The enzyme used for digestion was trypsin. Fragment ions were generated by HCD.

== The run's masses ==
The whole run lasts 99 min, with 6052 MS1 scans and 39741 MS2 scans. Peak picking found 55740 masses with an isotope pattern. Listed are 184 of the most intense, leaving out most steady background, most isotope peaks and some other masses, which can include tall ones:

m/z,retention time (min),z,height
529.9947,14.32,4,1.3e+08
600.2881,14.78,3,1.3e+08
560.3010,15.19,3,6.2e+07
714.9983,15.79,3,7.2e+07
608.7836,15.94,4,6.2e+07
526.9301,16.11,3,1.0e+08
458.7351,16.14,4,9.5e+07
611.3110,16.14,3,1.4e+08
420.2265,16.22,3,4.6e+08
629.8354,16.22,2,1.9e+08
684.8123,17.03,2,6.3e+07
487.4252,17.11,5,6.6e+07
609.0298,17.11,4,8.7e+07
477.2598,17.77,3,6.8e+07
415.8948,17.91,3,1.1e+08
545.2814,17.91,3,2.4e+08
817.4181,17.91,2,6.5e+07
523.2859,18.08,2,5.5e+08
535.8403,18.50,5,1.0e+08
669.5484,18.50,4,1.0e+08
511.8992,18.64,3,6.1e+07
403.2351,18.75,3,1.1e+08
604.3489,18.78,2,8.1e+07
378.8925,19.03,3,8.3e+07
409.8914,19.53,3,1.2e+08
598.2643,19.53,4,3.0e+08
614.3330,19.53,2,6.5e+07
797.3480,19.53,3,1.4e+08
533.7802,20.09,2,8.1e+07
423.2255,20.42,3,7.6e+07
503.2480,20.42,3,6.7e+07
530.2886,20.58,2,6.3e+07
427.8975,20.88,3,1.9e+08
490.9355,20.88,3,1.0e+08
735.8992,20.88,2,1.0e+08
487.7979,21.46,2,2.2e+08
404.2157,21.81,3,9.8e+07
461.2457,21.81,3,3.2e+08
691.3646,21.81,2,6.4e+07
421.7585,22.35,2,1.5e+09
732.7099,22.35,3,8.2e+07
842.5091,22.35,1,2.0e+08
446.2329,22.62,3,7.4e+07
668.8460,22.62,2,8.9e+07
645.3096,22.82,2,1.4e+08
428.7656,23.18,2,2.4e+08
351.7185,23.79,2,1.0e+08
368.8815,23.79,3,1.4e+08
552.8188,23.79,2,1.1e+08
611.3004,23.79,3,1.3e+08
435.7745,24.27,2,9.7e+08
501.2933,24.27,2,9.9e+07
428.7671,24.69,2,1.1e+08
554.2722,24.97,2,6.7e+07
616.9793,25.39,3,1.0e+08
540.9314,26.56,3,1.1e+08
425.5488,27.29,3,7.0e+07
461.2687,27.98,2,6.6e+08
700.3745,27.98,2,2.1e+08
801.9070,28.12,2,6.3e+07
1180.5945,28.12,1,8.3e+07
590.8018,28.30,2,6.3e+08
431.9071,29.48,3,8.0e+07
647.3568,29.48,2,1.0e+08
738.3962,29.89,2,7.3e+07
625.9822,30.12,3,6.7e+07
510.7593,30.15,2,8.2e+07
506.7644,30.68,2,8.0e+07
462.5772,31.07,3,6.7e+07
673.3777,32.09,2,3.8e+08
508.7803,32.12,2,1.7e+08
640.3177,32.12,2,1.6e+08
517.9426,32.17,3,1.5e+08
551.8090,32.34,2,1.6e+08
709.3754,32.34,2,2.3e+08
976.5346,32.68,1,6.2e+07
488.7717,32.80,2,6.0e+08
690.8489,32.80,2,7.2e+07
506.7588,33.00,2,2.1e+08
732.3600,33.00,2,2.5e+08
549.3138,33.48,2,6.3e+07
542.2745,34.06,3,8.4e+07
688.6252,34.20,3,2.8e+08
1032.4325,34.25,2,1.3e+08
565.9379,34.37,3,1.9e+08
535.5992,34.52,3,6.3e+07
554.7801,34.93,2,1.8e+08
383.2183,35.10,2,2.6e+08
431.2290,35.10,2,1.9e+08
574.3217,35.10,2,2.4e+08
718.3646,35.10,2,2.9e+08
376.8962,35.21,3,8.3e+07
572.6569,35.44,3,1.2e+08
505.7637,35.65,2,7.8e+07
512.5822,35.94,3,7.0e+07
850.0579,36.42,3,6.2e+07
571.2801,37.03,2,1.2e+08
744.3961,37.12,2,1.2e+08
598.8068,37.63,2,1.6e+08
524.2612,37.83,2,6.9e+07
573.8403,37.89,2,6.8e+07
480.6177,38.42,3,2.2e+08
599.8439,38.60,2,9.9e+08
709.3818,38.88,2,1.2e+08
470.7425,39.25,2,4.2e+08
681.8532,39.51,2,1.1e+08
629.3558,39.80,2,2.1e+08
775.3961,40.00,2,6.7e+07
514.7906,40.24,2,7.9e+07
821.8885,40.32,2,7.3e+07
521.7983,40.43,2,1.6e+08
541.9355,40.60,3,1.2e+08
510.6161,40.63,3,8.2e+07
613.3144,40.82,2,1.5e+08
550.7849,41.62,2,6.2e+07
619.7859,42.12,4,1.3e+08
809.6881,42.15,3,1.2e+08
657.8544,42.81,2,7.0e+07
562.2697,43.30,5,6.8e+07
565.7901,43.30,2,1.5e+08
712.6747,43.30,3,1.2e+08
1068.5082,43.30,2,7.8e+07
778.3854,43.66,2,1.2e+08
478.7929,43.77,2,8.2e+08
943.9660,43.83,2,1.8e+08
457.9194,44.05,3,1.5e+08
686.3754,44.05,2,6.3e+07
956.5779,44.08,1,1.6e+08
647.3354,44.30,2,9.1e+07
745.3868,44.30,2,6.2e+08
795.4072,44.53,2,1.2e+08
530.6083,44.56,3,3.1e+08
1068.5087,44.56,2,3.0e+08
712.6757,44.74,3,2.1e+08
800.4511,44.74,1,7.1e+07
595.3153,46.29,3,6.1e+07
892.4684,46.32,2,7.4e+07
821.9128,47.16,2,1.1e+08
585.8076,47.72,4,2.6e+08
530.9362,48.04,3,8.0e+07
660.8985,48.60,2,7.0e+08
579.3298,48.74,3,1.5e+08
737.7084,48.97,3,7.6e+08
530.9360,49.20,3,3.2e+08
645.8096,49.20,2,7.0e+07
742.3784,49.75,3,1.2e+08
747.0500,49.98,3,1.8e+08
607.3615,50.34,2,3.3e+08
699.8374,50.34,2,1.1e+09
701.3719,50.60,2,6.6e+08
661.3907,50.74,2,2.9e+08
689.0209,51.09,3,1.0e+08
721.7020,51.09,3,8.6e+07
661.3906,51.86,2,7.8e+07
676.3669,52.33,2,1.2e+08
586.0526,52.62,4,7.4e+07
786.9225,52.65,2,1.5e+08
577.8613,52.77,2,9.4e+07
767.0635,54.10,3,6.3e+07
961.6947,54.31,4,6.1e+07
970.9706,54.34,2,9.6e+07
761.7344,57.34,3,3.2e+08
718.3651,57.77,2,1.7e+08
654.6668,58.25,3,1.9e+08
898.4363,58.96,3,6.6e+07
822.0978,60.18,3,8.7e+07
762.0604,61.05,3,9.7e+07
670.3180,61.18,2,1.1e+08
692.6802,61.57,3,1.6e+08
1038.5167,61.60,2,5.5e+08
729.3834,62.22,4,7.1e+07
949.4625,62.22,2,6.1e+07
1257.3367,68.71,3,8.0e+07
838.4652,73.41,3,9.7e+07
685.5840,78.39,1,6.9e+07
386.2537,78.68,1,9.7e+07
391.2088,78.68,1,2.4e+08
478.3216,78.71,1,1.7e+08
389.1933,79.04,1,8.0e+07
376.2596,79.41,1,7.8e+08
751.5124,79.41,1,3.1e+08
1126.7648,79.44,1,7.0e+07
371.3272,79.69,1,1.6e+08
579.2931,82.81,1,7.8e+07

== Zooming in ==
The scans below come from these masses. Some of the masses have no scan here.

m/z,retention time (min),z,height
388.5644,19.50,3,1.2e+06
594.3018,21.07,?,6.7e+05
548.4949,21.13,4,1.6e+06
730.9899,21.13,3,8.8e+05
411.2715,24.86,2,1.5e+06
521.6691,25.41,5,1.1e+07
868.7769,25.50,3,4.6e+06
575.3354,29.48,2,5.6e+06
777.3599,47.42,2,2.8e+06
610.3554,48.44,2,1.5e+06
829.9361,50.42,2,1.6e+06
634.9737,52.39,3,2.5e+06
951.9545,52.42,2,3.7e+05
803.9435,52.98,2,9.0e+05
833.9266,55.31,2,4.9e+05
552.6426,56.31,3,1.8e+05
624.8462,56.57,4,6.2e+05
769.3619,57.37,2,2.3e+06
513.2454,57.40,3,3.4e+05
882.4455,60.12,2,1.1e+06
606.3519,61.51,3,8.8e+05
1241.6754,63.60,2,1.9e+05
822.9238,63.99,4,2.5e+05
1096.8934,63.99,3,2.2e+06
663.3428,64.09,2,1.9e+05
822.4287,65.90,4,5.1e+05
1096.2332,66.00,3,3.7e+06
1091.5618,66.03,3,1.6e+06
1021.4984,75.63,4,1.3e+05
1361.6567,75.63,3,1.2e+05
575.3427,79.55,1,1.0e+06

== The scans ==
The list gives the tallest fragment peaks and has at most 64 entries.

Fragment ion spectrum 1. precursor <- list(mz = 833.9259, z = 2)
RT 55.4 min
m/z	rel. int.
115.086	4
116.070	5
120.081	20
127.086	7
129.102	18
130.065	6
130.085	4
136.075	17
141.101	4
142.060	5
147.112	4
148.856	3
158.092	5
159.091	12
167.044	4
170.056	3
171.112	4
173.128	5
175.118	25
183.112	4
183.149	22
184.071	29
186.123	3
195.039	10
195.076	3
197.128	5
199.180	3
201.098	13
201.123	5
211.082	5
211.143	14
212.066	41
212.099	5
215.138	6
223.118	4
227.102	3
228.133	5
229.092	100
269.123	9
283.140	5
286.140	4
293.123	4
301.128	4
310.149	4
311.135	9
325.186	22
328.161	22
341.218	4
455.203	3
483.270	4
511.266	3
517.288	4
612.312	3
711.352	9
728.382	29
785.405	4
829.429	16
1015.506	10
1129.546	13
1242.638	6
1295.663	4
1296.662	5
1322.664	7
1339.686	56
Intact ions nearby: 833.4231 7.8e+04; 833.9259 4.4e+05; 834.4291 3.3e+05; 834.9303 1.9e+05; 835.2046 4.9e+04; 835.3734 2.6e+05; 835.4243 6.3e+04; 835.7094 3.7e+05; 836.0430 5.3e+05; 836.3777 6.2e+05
Peptide candidates:
1) NNVPLNWTPNGWVR (99%)
Peaks accounted for: 158.092 = y1-NH3, 159.091 = imm. W, 175.118 = y1, 183.149 = int PL-CO, 197.128 = int VP, 201.098 = a2, 211.082 = b2-H2O, 211.143 = int PL, 212.066 = b2-NH3, 228.133 = int LN, 229.092 = b2, 269.123 = int PNG, 301.128 = int NW, 310.149 = b3-H2O, 311.135 = b3-NH3, 325.186 = int PLN, 328.161 = b3, 455.203 = int PNGW, 511.266 = int PLNW, 517.288 = y4, 612.312 = int PLNWT, 711.352 = y6-NH3, 728.382 = y6, 829.429 = y7, 1015.506 = y8, 1129.546 = y9, 1242.638 = y10, 1322.664 = y11-NH3, 1339.686 = y11

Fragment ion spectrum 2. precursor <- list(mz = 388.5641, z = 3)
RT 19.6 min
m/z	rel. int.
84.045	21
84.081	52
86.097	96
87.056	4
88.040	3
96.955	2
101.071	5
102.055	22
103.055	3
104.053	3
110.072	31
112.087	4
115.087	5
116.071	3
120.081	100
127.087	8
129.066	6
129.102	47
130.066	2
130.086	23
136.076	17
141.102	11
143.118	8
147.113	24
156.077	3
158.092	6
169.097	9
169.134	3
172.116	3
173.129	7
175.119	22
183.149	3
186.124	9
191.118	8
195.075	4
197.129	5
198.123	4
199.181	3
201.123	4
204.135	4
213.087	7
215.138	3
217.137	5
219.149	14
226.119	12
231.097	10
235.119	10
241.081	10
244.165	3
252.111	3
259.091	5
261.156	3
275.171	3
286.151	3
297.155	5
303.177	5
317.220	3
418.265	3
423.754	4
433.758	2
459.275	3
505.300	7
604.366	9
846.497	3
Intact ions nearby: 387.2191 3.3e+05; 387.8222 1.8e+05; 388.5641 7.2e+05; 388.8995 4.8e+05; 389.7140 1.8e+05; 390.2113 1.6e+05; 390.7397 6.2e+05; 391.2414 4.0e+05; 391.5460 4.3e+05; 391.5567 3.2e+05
Peptide candidates:
1) VFAGK[Carbamidomethyl]VSTGLK (70%)
2) something unlisted (30%)
Peaks accounted for: 84.081 = imm. K-NH3, 86.097 = imm. L/I, 101.071 = int AG-CO, 120.081 = imm. F, 129.066 = int AG, 129.102 = y1-H2O, 130.086 = y1-NH3, 147.113 = y1, 201.123 = y4-NH3 2+, 219.149 = a2, 317.220 = y3, 418.265 = y4, 423.754 = y8 2+, 459.275 = y9 2+, 505.300 = y5, 604.366 = y6, 846.497 = y8

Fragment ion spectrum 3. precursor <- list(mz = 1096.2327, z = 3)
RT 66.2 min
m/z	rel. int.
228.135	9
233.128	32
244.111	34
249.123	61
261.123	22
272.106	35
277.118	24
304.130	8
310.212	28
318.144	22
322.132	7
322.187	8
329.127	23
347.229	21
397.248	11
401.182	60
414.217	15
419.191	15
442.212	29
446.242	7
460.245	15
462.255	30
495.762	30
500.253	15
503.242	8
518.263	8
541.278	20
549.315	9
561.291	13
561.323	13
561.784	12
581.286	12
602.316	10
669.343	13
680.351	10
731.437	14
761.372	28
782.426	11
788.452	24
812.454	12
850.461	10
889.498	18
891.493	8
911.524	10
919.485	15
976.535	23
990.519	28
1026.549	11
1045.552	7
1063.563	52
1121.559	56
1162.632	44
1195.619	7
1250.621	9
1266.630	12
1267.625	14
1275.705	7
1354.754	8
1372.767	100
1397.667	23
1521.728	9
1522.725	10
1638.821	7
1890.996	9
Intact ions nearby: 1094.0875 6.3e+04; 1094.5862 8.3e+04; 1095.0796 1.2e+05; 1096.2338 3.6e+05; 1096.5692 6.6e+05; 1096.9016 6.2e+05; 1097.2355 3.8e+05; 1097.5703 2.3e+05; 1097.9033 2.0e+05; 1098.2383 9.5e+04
Peptide candidates:
1) FEPC[Propionamide]GLVQLHAMPYGTVPIVSSTGGLVDTVK (35%)
2) something unlisted (65%)
Peaks accounted for: 228.135 = int GGL, 249.123 = a2, 277.118 = b2, 310.212 = int VPI, 318.144 = int PYG, 322.187 = int LHA, 329.127 = int PC[Propionamide]G, 347.229 = y3, 419.191 = int PYGT, 442.212 = int PC[Propionamide]GL, 462.255 = y4, 518.263 = int PYGTV, 541.278 = int PC[Propionamide]GLV, 561.323 = y5, 669.343 = int PC[Propionamide]GLVQ, 788.452 = y8, 889.498 = y9, 976.535 = y10, 1045.552 = y11-H2O, 1063.563 = y11, 1162.632 = y12, 1266.630 = b11, 1267.625 = b11 M+1, 1275.705 = y13, 1354.754 = y14-H2O, 1372.767 = y14, 1397.667 = b12

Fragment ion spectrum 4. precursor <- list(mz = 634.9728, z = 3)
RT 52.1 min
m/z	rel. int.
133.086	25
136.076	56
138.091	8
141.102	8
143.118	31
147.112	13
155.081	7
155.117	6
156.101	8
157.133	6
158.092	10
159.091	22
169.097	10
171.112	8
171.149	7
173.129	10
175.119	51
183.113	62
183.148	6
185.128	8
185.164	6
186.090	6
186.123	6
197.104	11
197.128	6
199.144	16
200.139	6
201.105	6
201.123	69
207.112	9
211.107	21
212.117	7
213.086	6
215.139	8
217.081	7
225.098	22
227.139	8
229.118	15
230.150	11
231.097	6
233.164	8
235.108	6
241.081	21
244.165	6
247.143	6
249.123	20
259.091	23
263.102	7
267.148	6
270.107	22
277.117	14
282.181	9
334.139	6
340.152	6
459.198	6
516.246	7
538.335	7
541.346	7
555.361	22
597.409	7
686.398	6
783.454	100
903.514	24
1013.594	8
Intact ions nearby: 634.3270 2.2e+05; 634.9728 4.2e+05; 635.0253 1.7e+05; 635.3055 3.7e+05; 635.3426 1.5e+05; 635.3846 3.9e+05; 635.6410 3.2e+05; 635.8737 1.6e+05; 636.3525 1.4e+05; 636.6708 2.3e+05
Peptide candidates:
1) EVEEFFDSHPMPAIVR (90%)
Peaks accounted for: 158.092 = y1-NH3, 175.119 = y1, 201.123 = a2, 211.107 = b2-H2O, 229.118 = b2, 282.181 = int PAI, 340.152 = b3-H2O, 538.335 = y5-NH3, 555.361 = y5, 686.398 = y6, 783.454 = y7

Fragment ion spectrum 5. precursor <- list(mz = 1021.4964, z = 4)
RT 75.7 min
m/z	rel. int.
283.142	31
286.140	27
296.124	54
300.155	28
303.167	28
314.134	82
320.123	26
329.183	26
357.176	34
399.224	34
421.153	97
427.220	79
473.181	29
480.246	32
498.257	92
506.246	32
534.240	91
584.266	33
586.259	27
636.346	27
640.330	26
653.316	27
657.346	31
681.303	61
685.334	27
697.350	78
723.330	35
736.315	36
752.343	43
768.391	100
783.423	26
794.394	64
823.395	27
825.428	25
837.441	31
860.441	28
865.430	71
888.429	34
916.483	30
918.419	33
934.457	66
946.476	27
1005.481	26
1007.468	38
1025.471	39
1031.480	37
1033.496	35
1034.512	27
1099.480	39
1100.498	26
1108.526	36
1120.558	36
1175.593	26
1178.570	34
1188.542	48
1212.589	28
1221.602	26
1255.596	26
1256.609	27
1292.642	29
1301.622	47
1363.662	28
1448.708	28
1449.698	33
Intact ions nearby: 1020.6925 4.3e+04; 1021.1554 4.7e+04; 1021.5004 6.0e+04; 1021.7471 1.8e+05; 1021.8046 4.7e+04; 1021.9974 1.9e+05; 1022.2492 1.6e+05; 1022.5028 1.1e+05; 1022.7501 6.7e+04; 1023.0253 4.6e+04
Peptide candidates:
1) AAQPSEIAPC[Carbamidomethyl]YLFLASLQDSSYFTGQVLHPNGGM[Oxidation]IVNA (90%)
Peaks accounted for: 286.140 = y3-NH3, 296.124 = int PSE-H2O, 303.167 = y3, 314.134 = int PSE, 329.183 = int SLQ, 357.176 = int LQD, 399.224 = y4-NH3, 421.153 = int PC[Carbamidomethyl]Y, 427.220 = int PSEI, 473.181 = int PNGGM[Oxidation], 498.257 = int PSEIA, 534.240 = int PC[Carbamidomethyl]YL, 584.266 = b6, 697.350 = b7, 768.391 = b8, 794.394 = int PC[Carbamidomethyl]YLFL, 865.430 = b9, 888.429 = y9, 1007.468 = b10-H2O, 1025.471 = b10, 1188.542 = b11, 1301.622 = b12, 1448.708 = b13

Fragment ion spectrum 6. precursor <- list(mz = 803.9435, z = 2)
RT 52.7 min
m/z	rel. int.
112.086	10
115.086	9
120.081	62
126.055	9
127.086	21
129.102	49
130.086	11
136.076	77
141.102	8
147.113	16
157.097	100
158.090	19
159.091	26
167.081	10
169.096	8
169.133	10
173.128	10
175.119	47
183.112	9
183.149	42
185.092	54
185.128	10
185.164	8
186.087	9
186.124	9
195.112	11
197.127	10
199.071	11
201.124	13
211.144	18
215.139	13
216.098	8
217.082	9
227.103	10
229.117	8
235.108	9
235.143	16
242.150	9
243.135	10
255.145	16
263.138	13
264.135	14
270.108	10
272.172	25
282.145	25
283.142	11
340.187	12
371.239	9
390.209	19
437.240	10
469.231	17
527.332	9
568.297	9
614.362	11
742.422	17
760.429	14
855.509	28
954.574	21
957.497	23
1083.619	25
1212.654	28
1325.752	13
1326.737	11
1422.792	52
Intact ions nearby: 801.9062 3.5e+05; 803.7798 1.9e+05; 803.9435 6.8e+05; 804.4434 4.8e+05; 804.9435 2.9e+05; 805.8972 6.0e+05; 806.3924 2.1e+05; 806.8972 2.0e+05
Peptide candidates:
1) SPPIEEVIQSGVVPR (98%)
Peaks accounted for: 112.086 = imm. R-NH3, 157.097 = a2, 158.090 = y1-NH3, 167.081 = b2-H2O, 169.133 = int VP-CO, 175.119 = y1, 183.149 = int PI-CO, 185.092 = b2, 195.112 = int PP, 197.127 = int VP, 201.124 = int EV-CO, 211.144 = int PI, 215.139 = int IE-CO, 216.098 = int QS, 229.117 = int EV, 242.150 = int IQ, 243.135 = int IE, 255.145 = y2-NH3, 264.135 = b3-H2O, 272.172 = y2, 282.145 = b3, 340.187 = int PIE, 371.239 = y3, 437.240 = int PPIE, 469.231 = int PIEE, 527.332 = y5, 568.297 = int PIEEV, 614.362 = y6, 742.422 = y7, 760.429 = y14 2+, 855.509 = y8, 954.574 = y9, 1083.619 = y10, 1212.654 = y11, 1325.752 = y12, 1422.792 = y13

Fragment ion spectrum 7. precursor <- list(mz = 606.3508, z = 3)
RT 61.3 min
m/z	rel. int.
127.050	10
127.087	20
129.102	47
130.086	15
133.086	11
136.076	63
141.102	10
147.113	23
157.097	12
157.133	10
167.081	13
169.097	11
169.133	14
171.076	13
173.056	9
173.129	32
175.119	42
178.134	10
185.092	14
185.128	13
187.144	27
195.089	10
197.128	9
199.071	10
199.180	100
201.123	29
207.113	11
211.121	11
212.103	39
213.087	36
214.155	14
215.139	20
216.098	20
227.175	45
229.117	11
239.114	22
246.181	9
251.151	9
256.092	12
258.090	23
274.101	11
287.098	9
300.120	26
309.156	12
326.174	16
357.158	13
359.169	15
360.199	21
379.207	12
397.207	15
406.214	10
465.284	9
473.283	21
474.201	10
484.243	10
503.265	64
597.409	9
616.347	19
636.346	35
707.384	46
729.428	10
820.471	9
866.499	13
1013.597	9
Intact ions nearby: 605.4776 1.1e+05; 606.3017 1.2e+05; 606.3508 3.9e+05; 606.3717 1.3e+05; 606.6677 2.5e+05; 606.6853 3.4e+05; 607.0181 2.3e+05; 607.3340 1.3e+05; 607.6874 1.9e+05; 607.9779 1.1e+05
Peptide candidates:
1) ILSPDLAIQHILPC[Carbamidomethyl]VK (99%)
Peaks accounted for: 129.102 = y1-H2O, 130.086 = y1-NH3, 147.113 = y1, 199.180 = a2, 227.175 = b2, 246.181 = y2, 300.120 = int SPD, 326.174 = int PDL, 357.158 = int PC[Carbamidomethyl]V, 379.207 = int IQH, 397.207 = int PDLA, 406.214 = y3, 503.265 = y4, 616.347 = y5, 729.428 = y6, 866.499 = y7

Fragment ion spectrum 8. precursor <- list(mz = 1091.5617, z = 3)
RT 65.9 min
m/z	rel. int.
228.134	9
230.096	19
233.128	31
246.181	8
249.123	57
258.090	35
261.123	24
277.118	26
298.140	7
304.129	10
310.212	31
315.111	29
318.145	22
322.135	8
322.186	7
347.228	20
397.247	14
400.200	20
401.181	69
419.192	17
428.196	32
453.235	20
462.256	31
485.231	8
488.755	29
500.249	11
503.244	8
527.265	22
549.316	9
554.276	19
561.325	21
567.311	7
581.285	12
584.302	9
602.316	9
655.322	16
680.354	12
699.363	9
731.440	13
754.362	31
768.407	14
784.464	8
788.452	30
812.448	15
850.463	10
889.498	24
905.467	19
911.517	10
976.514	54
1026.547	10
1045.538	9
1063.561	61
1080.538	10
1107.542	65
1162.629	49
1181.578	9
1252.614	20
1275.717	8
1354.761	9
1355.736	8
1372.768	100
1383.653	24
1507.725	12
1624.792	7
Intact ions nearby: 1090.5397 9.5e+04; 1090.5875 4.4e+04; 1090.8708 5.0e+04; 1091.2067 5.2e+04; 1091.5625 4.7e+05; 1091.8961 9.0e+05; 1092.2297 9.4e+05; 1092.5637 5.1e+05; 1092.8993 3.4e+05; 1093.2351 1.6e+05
Peptide candidates:
1) FEPC[Carbamidomethyl]GLVQLHAMPYGTVPIVSSTGGLVDTVK (99%)
Peaks accounted for: 228.134 = int VQ, 230.096 = int PC[Carbamidomethyl]-CO, 233.128 = int PY-CO, 246.181 = y2, 249.123 = a2, 258.090 = int PC[Carbamidomethyl], 261.123 = int PY, 277.118 = b2, 310.212 = int VPI, 315.111 = int PC[Carbamidomethyl]G, 318.145 = int PYG, 322.186 = int LHA, 347.228 = y3, 397.247 = int PIVS, 419.192 = int PYGT, 428.196 = int PC[Carbamidomethyl]GL, 462.256 = y4, 527.265 = int PC[Carbamidomethyl]GLV, 561.325 = y5, 655.322 = int PC[Carbamidomethyl]GLVQ, 788.452 = y8, 889.498 = y9, 1063.561 = y11, 1162.629 = y12, 1181.578 = b10, 1252.614 = b11, 1275.717 = y13, 1354.761 = y14-H2O, 1355.736 = y14-NH3, 1372.768 = y14, 1383.653 = b12

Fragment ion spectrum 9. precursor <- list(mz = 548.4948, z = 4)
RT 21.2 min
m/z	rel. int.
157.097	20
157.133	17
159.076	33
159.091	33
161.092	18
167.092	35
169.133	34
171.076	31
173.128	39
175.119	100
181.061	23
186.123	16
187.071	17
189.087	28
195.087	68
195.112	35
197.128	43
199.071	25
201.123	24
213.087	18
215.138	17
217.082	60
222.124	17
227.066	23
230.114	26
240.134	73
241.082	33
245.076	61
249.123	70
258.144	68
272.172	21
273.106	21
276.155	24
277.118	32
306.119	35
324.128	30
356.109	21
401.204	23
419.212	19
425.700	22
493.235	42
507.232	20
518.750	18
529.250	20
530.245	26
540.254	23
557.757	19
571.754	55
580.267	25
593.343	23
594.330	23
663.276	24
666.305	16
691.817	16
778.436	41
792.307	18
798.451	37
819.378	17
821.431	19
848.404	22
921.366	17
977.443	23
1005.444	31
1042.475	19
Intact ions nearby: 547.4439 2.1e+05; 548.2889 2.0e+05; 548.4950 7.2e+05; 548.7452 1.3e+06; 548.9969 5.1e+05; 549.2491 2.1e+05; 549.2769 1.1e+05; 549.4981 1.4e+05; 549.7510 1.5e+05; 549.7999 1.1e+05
Peptide candidates:
1) HGEWRPSYEKEEDEE[Methyl]EK (90%)
Peaks accounted for: 159.091 = imm. W, 167.092 = a2, 195.087 = b2, 258.144 = y2-H2O, 276.155 = y2, 306.119 = b3-H2O, 324.128 = b3, 401.204 = y3-H2O, 419.212 = y3, 425.700 = b7 2+, 507.232 = b8 2+, 529.250 = int GEWR, 530.245 = y4-H2O, 571.754 = b9 2+, 663.276 = y5, 666.305 = b5, 921.366 = y7

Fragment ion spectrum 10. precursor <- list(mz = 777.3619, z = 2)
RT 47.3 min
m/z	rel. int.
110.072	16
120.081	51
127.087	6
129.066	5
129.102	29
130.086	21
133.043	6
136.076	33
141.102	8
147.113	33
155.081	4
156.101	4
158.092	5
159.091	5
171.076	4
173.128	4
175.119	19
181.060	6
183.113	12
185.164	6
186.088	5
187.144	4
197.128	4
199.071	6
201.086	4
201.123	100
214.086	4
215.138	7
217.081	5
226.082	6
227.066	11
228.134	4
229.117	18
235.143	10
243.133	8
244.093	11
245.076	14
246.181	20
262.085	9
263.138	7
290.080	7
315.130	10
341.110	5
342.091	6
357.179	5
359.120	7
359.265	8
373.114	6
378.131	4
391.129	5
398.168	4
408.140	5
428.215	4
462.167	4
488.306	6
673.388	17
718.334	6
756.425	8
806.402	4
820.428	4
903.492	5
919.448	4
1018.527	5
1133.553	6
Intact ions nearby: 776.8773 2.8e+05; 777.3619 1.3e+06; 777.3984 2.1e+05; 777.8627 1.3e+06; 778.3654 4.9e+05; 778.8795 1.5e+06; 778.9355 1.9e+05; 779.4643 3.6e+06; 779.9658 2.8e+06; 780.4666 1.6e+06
Peptide candidates:
1) DLQDDFM[Oxidation]GGAEIVK (99%)
Peaks accounted for: 120.081 = imm. F, 129.066 = int GA, 129.102 = y1-H2O, 130.086 = y1-NH3, 147.113 = y1, 186.088 = int GGA, 201.086 = int AE, 201.123 = a2, 215.138 = int EI-CO, 229.117 = b2, 243.133 = int EI, 244.093 = int QD, 246.181 = y2, 262.085 = int M[Oxidation]GG, 315.130 = int GGAE, 357.179 = b3, 359.120 = int QDD, 359.265 = y3, 378.131 = int DDF, 488.306 = y4, 673.388 = y7, 756.425 = y8-CH4SO, 820.428 = y8, 903.492 = y9-CH4SO, 1133.553 = y11-CH4SO

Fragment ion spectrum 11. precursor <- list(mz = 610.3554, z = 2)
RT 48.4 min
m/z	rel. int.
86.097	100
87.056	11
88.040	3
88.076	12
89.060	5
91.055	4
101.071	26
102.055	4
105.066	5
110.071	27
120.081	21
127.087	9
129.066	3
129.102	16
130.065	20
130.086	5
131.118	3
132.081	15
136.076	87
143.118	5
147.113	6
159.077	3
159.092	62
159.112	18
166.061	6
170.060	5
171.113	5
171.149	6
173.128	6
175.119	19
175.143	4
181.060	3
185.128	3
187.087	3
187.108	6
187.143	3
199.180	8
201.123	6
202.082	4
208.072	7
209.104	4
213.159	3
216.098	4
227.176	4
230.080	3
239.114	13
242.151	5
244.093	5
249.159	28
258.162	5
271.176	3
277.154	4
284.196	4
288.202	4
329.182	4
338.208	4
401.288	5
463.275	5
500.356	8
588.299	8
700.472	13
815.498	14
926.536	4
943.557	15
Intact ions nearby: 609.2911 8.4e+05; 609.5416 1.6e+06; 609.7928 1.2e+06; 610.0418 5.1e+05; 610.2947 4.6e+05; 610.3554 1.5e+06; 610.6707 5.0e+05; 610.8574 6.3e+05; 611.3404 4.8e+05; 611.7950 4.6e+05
Peptide candidates:
1) YLQDSIVLIR (99%)
Peaks accounted for: 86.097 = imm. L/I, 88.040 = imm. D, 101.071 = imm. Q, 136.076 = imm. Y, 173.128 = int SI-CO, 175.119 = y1, 199.180 = int LI-CO, 201.123 = int SI, 213.159 = int IV, 216.098 = int QD-CO, 227.176 = int LI, 242.151 = int LQ, 244.093 = int QD, 249.159 = a2, 271.176 = y2-NH3, 277.154 = b2, 288.202 = y2, 401.288 = y3, 463.275 = y8-H2O 2+, 500.356 = y4, 700.472 = y6, 815.498 = y7, 926.536 = y8-NH3, 943.557 = y8

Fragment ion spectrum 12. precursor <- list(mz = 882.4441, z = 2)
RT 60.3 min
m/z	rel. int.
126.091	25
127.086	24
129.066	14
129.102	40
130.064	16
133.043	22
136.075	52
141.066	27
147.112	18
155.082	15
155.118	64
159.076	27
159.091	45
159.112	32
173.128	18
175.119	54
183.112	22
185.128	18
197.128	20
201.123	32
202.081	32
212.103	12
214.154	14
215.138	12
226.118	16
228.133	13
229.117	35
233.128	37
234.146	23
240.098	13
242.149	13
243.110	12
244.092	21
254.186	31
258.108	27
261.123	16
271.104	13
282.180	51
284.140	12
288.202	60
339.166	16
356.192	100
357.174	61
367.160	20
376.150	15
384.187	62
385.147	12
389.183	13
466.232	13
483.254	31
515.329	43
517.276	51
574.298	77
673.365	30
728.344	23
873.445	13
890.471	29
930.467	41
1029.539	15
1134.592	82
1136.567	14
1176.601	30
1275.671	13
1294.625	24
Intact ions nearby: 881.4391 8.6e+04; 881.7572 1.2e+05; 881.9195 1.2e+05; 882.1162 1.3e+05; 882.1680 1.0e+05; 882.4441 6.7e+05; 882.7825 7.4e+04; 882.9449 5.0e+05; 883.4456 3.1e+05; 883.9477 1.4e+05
Peptide candidates:
1) VEQLC[Carbamidomethyl]PFPYDLVQR (99%)
Peaks accounted for: 133.043 = imm. C(cam), 136.075 = imm. Y, 175.119 = y1, 201.123 = a2, 229.117 = b2, 339.166 = b3-H2O, 357.174 = b3, 376.150 = int PYD, 515.329 = y4, 890.471 = y7, 1134.592 = y9, 1294.625 = y10

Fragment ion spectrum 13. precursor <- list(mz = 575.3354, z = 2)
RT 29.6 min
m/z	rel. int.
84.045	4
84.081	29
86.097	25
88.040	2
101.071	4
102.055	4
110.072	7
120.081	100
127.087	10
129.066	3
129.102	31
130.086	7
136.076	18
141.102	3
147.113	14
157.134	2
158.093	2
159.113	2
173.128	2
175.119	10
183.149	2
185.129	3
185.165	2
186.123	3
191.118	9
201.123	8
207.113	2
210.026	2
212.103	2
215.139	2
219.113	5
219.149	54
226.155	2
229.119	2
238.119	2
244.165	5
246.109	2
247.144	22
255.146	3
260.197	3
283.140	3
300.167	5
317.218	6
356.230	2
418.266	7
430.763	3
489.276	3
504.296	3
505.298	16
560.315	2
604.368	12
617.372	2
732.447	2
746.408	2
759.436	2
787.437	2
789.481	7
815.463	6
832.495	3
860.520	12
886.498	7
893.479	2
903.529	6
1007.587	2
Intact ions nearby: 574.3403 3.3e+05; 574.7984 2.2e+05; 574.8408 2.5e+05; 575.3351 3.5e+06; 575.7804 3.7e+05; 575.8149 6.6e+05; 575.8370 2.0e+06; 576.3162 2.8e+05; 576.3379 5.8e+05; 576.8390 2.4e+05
Peptide candidates: unidentified

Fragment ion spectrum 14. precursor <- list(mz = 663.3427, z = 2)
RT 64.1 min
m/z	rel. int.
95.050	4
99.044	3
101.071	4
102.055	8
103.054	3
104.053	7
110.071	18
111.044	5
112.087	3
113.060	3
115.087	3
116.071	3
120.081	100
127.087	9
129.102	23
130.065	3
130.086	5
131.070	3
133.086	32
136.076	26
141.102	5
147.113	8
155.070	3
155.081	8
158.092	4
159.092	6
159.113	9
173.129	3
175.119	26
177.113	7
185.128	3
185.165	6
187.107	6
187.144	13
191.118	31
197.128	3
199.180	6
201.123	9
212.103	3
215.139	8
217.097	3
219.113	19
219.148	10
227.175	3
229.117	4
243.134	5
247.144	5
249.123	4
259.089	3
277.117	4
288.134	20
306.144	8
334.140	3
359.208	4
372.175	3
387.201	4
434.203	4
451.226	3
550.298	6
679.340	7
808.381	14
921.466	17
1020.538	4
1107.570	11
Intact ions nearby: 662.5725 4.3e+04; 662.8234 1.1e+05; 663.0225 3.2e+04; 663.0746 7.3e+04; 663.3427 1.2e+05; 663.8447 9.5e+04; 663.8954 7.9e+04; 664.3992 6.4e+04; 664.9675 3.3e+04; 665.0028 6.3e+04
Peptide candidates:
1) AFSVIEEVFER (99%)
Peaks accounted for: 102.055 = imm. E, 112.087 = imm. R-NH3, 120.081 = imm. F, 158.092 = y1-NH3, 159.113 = int SV-CO, 175.119 = y1, 187.107 = int SV, 191.118 = a2, 201.123 = int EV-CO, 215.139 = int IE-CO, 219.113 = b2, 219.148 = int VF-CO, 229.117 = int EV, 243.134 = int IE, 247.144 = int VF, 249.123 = int FE-CO, 277.117 = int FE, 288.134 = b3-H2O, 306.144 = b3, 372.175 = int IEE, 387.201 = b4-H2O, 434.203 = y3-NH3, 451.226 = y3, 550.298 = y4, 679.340 = y5, 808.381 = y6, 921.466 = y7, 1020.538 = y8, 1107.570 = y9

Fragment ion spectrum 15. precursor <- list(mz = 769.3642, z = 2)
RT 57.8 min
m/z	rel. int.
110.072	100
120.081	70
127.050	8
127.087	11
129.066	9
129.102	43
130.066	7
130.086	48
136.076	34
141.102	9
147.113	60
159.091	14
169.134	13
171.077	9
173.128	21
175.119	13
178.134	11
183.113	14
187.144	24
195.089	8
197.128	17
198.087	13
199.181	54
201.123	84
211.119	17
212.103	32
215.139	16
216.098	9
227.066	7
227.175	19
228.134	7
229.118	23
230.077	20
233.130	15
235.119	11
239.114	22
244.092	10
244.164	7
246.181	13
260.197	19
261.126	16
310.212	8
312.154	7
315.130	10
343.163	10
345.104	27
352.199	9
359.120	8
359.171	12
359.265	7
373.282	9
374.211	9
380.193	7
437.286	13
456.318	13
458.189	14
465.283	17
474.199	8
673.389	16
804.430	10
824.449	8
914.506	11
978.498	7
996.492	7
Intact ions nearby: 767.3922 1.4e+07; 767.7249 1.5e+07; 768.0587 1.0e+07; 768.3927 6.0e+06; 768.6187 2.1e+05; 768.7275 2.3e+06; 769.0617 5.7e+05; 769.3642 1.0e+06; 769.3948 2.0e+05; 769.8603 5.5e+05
Compared with scan 10, this peptide measures about 16.00 Da lighter. Shared peaks include that scan's b2, y1, y2, y3 and y7. Shifted by that mass: that scan's y8 to 804.430.
Peptide candidates:
1) DLQDDFMGGAEIVK (90%)
Peaks accounted for: 120.081 = imm. F, 129.102 = y1-H2O, 130.086 = y1-NH3, 147.113 = y1, 201.123 = a2, 229.118 = b2, 246.181 = y2, 315.130 = int GGAE, 359.120 = int QDD, 359.265 = y3, 673.389 = y7, 804.430 = y8

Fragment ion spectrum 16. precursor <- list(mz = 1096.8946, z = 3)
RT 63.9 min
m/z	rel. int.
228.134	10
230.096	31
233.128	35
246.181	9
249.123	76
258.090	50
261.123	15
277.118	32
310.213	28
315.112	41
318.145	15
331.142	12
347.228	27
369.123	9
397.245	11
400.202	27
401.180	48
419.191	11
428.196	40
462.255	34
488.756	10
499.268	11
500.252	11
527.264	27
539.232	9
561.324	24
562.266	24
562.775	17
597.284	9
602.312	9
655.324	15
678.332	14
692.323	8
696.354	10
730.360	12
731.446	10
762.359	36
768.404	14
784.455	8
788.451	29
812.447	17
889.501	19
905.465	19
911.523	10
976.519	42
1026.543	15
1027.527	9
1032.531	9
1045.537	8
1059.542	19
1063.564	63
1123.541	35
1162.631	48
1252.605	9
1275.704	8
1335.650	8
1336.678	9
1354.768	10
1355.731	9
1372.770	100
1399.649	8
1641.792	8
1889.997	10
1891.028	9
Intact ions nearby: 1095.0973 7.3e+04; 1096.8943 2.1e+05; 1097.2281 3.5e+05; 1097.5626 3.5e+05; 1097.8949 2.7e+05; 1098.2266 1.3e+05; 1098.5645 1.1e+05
Compared with scan 8, the neutral mass is about 16.00 Da heavier. Recurring here: that scan's y4, y5, y8, y9, y11, y12, y13 and y14. Moved by the same mass: that scan's b12 to 1399.649.
Peptide candidates:
1) FEPC[Carbamidomethyl]GLVQLHAM[Oxidation]PYGTVPIVSSTGGLVDTVK (90%)
Peaks accounted for: 228.134 = int VQ, 230.096 = int PC[Carbamidomethyl]-CO, 233.128 = int PY-CO, 246.181 = y2, 249.123 = a2, 258.090 = int PC[Carbamidomethyl], 261.123 = int PY, 277.118 = b2, 310.213 = int VPI, 315.112 = int PC[Carbamidomethyl]G, 318.145 = int PYG, 331.142 = int C[Carbamidomethyl]GL, 347.228 = y3, 397.245 = int PIVS, 419.191 = int PYGT, 428.196 = int PC[Carbamidomethyl]GL, 462.255 = y4, 527.264 = int PC[Carbamidomethyl]GLV, 561.324 = y5, 655.324 = int PC[Carbamidomethyl]GLVQ, 788.451 = y8, 889.501 = y9, 976.519 = y10, 1063.564 = y11, 1162.631 = y12, 1252.605 = b11, 1275.704 = y13, 1335.650 = b12-CH4SO, 1354.768 = y14-H2O, 1355.731 = y14-NH3, 1372.770 = y14, 1399.649 = b12

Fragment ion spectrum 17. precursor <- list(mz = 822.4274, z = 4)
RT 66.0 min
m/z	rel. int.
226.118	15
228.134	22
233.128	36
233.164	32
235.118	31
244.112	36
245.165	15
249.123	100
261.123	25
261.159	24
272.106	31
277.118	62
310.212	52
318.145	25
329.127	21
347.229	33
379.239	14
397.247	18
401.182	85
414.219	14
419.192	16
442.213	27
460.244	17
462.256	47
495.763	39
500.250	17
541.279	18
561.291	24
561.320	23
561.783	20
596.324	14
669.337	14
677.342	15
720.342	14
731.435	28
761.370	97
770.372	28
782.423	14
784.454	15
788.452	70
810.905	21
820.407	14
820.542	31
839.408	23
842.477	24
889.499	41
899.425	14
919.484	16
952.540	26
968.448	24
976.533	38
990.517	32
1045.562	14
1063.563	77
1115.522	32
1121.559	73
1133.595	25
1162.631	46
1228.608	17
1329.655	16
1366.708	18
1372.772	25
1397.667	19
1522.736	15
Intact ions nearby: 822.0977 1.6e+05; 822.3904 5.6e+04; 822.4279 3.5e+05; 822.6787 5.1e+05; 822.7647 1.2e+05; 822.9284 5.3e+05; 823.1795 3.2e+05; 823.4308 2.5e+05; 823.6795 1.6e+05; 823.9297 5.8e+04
Peptide candidates:
1) FEPC[Propionamide]GLVQLHAMPYGTVPIVSSTGGLVDTVK (35%)
2) something unlisted (65%)
Peaks accounted for: 228.134 = int GGL, 249.123 = a2, 277.118 = b2, 310.212 = int VPI, 318.145 = int PYG, 329.127 = int PC[Propionamide]G, 347.229 = y3, 397.247 = int PIVS, 419.192 = int PYGT, 442.213 = int PC[Propionamide]GL, 462.256 = y4, 541.279 = int PC[Propionamide]GLV, 561.320 = y5, 669.337 = int PC[Propionamide]GLVQ, 731.435 = y7, 788.452 = y8, 889.499 = y9, 899.425 = b16-H2O 2+, 976.533 = y10, 1045.562 = y11-H2O, 1063.563 = y11, 1162.631 = y12, 1372.772 = y14, 1397.667 = b12

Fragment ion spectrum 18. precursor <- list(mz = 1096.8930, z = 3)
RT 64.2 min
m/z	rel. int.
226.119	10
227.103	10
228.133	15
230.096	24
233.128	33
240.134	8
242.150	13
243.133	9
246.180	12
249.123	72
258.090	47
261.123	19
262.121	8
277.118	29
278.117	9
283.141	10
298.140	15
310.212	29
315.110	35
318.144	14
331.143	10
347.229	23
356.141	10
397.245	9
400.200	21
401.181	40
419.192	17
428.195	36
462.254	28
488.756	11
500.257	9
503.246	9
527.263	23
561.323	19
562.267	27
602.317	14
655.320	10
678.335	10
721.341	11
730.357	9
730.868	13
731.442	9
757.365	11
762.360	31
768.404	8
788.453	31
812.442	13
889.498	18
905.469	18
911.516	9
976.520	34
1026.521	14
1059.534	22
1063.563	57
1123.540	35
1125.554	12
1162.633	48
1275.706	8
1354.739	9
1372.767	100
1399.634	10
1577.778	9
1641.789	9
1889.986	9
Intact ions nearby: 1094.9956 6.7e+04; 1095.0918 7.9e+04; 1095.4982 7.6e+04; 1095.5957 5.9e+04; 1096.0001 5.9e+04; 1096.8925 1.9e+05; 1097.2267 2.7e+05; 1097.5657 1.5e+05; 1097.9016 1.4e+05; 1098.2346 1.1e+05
Same precursor as scan 16 and at about the same time. Shared peaks include that scan's y5, y8, y9, y10, y11, y12, y13 and y14.
Peptide candidates:
1) FEPC[Carbamidomethyl]GLVQLHAM[Oxidation]PYGTVPIVSSTGGLVDTVK (90%)
Peaks accounted for: 227.103 = int EP, 228.133 = int VQ, 230.096 = int PC[Carbamidomethyl]-CO, 233.128 = int PY-CO, 242.150 = int QL, 246.180 = y2, 249.123 = a2, 258.090 = int PC[Carbamidomethyl], 261.123 = int PY, 277.118 = b2, 310.212 = int VPI, 315.110 = int PC[Carbamidomethyl]G, 318.144 = int PYG, 331.143 = int C[Carbamidomethyl]GL, 347.229 = y3, 356.141 = int HAM[Oxidation], 397.245 = int PIVS, 419.192 = int PYGT, 428.195 = int PC[Carbamidomethyl]GL, 462.254 = y4, 527.263 = int PC[Carbamidomethyl]GLV, 561.323 = y5, 655.320 = int PC[Carbamidomethyl]GLVQ, 731.442 = y7, 788.453 = y8, 889.498 = y9, 976.520 = y10, 1026.521 = b9-H2O, 1063.563 = y11, 1162.633 = y12, 1275.706 = y13, 1354.739 = y14-H2O, 1372.767 = y14, 1399.634 = b12

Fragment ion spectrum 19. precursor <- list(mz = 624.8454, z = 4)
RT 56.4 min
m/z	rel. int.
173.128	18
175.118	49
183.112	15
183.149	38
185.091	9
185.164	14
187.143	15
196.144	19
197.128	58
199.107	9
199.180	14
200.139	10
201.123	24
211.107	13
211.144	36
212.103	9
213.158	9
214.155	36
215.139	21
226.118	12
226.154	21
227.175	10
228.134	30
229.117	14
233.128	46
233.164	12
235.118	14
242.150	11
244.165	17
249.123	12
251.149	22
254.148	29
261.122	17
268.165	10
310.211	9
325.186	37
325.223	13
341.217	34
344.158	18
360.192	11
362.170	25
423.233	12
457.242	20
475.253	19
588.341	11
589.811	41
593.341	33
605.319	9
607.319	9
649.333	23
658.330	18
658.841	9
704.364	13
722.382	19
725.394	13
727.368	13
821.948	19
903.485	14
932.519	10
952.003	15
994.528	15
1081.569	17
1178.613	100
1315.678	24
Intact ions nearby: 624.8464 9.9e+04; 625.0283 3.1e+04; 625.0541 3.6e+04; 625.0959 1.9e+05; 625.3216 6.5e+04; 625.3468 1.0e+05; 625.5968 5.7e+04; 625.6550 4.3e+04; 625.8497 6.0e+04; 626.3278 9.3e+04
Peptide candidates:
1) VGPVQLPYTLLHPSSK[Carbamidomethyl]EGLTFR (75%)
2) something unlisted (25%)
Peaks accounted for: 175.118 = y1, 226.154 = a3, 254.148 = b3, 325.186 = int PVQ, 341.217 = int VQL, 344.158 = int PYT-H2O, 362.170 = int PYT, 423.233 = y3, 457.242 = int PSSK[Carbamidomethyl], 475.253 = int LPYT, 588.341 = int PYTLL, 589.811 = y10 2+, 593.341 = y5, 649.333 = y11-H2O 2+, 658.330 = y11 2+, 704.364 = y6-H2O, 722.382 = y6, 725.394 = int PYTLLH, 821.948 = y14 2+, 903.485 = y15 2+, 952.003 = y16 2+, 994.528 = y8, 1081.569 = y9, 1178.613 = y10, 1315.678 = y11

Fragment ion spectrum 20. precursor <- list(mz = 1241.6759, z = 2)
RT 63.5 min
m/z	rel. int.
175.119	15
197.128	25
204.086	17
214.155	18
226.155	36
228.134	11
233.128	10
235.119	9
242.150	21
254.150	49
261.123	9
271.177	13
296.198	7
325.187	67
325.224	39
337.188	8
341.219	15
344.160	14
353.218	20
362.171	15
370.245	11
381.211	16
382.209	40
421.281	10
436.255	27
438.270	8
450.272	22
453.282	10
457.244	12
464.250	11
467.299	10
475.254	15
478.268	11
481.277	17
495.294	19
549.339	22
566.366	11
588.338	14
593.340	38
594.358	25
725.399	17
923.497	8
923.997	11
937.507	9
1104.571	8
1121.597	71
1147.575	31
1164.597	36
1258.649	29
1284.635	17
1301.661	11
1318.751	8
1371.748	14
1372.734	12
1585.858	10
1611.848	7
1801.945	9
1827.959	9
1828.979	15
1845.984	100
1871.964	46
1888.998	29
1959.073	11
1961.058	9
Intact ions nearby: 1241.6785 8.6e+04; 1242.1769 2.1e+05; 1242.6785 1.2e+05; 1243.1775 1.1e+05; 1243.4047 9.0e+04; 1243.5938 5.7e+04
Peptide candidates: no reliable match

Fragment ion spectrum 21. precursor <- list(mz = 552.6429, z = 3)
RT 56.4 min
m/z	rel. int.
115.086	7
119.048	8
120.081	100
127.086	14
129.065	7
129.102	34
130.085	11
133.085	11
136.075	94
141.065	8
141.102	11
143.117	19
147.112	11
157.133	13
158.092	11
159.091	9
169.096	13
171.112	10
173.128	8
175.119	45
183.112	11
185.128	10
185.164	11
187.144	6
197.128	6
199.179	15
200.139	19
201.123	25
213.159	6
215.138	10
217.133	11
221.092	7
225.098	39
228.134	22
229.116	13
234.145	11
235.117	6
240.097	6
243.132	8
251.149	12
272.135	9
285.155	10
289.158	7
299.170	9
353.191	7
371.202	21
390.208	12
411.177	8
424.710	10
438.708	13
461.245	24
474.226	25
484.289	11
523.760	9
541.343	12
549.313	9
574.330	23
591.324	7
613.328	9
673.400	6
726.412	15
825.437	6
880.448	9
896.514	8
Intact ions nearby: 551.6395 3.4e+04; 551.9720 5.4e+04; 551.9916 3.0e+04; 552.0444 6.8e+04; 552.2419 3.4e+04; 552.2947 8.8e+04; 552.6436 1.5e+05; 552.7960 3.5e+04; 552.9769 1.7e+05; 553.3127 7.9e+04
Peptide candidates:
1) YGINLAQGILELHSK (98%)
Peaks accounted for: 129.102 = y1-H2O, 130.085 = y1-NH3, 136.075 = imm. Y, 147.112 = y1, 221.092 = b2, 234.145 = y2, 285.155 = int GIN, 299.170 = int NLA, 353.191 = y3-H2O, 371.202 = y3, 484.289 = y4, 613.328 = y5, 726.412 = y6, 896.514 = y8

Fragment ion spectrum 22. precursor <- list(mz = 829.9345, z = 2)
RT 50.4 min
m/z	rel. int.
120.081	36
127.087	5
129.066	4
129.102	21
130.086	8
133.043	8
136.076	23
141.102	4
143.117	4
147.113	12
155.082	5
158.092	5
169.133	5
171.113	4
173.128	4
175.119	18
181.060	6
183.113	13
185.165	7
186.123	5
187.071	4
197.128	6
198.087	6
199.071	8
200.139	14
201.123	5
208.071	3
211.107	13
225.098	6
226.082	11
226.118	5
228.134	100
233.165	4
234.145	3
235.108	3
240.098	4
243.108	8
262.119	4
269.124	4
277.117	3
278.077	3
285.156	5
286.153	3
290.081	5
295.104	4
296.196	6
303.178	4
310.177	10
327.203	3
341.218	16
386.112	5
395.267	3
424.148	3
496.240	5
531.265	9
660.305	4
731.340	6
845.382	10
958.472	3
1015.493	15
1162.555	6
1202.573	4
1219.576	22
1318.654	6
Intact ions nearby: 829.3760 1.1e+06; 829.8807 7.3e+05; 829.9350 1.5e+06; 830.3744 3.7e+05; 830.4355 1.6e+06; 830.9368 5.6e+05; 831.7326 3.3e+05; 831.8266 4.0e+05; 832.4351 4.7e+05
Peptide candidates:
1) LNLVGFGINAENNQR (99%)
Peaks accounted for: 120.081 = imm. F, 143.117 = int GI-CO, 158.092 = y1-NH3, 171.113 = int GI, 175.119 = y1, 200.139 = a2, 211.107 = b2-NH3, 228.134 = b2, 243.108 = int NQ, 262.119 = int GFG, 285.156 = int GIN, 286.153 = y2-NH3, 303.178 = y2, 327.203 = int NLV, 341.218 = b3, 531.265 = y4, 660.305 = y5, 731.340 = y6, 845.382 = y7, 958.472 = y8, 1015.493 = y9, 1162.555 = y10, 1202.573 = y11-NH3, 1219.576 = y11, 1318.654 = y12

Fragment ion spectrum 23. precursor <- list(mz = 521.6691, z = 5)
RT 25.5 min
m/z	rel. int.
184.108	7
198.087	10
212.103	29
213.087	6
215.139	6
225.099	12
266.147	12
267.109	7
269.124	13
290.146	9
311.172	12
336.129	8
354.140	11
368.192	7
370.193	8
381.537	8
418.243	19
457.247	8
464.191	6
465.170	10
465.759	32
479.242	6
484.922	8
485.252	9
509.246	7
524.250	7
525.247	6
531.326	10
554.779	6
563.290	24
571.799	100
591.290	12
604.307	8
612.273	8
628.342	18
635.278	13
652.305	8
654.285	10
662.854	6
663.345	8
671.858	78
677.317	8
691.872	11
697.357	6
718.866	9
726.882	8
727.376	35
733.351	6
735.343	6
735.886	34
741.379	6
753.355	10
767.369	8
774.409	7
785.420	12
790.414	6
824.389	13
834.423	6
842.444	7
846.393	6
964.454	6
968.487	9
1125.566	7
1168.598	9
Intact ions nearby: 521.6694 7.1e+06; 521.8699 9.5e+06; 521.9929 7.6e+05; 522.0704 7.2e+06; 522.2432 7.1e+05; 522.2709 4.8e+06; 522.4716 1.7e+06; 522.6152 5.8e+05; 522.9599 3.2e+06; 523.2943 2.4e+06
Peptide candidates:
1) ATQSHELGPNVQSLPDRNEIKDR (99%)
Peaks accounted for: 184.108 = int PN-CO, 212.103 = int PN, 213.087 = int PD, 225.099 = int SH, 267.109 = int HE, 269.124 = int GPN, 290.146 = y2, 311.172 = int PNV, 336.129 = int SHE-H2O, 354.140 = int SHE, 368.192 = int GPNV, 381.537 = y9 3+, 418.243 = y3, 457.247 = y7-NH3 2+, 465.759 = y7 2+, 509.246 = b10-H2O 2+, 525.247 = b5, 531.326 = y4, 563.290 = y9-NH3 2+, 571.799 = y9 2+, 612.273 = int PDRNE, 628.342 = y10 2+, 654.285 = b6, 662.854 = y11-H2O 2+, 663.345 = y11-NH3 2+, 671.858 = y11 2+, 726.882 = y12-H2O 2+, 727.376 = y12-NH3 2+, 735.886 = y12 2+, 767.369 = b7, 774.409 = y6, 785.420 = y13 2+, 824.389 = b8, 842.444 = y14 2+, 1125.566 = y9-NH3

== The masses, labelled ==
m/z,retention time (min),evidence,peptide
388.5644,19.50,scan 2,VFAGK[Carbamidomethyl]VSTGLK (uncertain)
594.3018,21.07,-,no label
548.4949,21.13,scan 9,HGEWRPSYEKEEDEE[Methyl]EK
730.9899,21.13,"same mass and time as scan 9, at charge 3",HGEWRPSYEKEEDEE[Methyl]EK
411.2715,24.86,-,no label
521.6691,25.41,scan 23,ATQSHELGPNVQSLPDRNEIKDR
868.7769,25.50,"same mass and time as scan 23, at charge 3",ATQSHELGPNVQSLPDRNEIKDR
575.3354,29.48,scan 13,no label
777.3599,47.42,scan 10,DLQDDFM[Oxidation]GGAEIVK
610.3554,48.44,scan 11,YLQDSIVLIR
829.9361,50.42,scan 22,LNLVGFGINAENNQR
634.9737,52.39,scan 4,EVEEFFDSHPMPAIVR
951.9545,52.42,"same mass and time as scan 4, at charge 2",EVEEFFDSHPMPAIVR
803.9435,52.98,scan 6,SPPIEEVIQSGVVPR
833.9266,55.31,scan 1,NNVPLNWTPNGWVR
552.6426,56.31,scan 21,YGINLAQGILELHSK
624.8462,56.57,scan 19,VGPVQLPYTLLHPSSK[Carbamidomethyl]EGLTFR (uncertain)
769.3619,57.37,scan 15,DLQDDFMGGAEIVK
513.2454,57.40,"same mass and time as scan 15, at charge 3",DLQDDFMGGAEIVK
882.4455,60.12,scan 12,VEQLC[Carbamidomethyl]PFPYDLVQR
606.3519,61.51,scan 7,ILSPDLAIQHILPC[Carbamidomethyl]VK
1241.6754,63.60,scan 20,no label
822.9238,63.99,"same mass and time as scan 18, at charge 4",FEPC[Carbamidomethyl]GLVQLHAM[Oxidation]PYGTVPIVSSTGGLVDTVK
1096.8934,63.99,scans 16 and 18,FEPC[Carbamidomethyl]GLVQLHAM[Oxidation]PYGTVPIVSSTGGLVDTVK
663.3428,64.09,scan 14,AFSVIEEVFER
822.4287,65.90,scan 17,FEPC[Propionamide]GLVQLHAMPYGTVPIVSSTGGLVDTVK (only a guess)
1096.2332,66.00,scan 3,FEPC[Propionamide]GLVQLHAMPYGTVPIVSSTGGLVDTVK (only a guess)
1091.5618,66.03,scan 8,FEPC[Carbamidomethyl]GLVQLHAMPYGTVPIVSSTGGLVDTVK
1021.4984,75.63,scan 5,AAQPSEIAPC[Carbamidomethyl]YLFLASLQDSSYFTGQVLHPNGGM[Oxidation]IVNA
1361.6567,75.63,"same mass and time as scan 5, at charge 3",AAQPSEIAPC[Carbamidomethyl]YLFLASLQDSSYFTGQVLHPNGGM[Oxidation]IVNA
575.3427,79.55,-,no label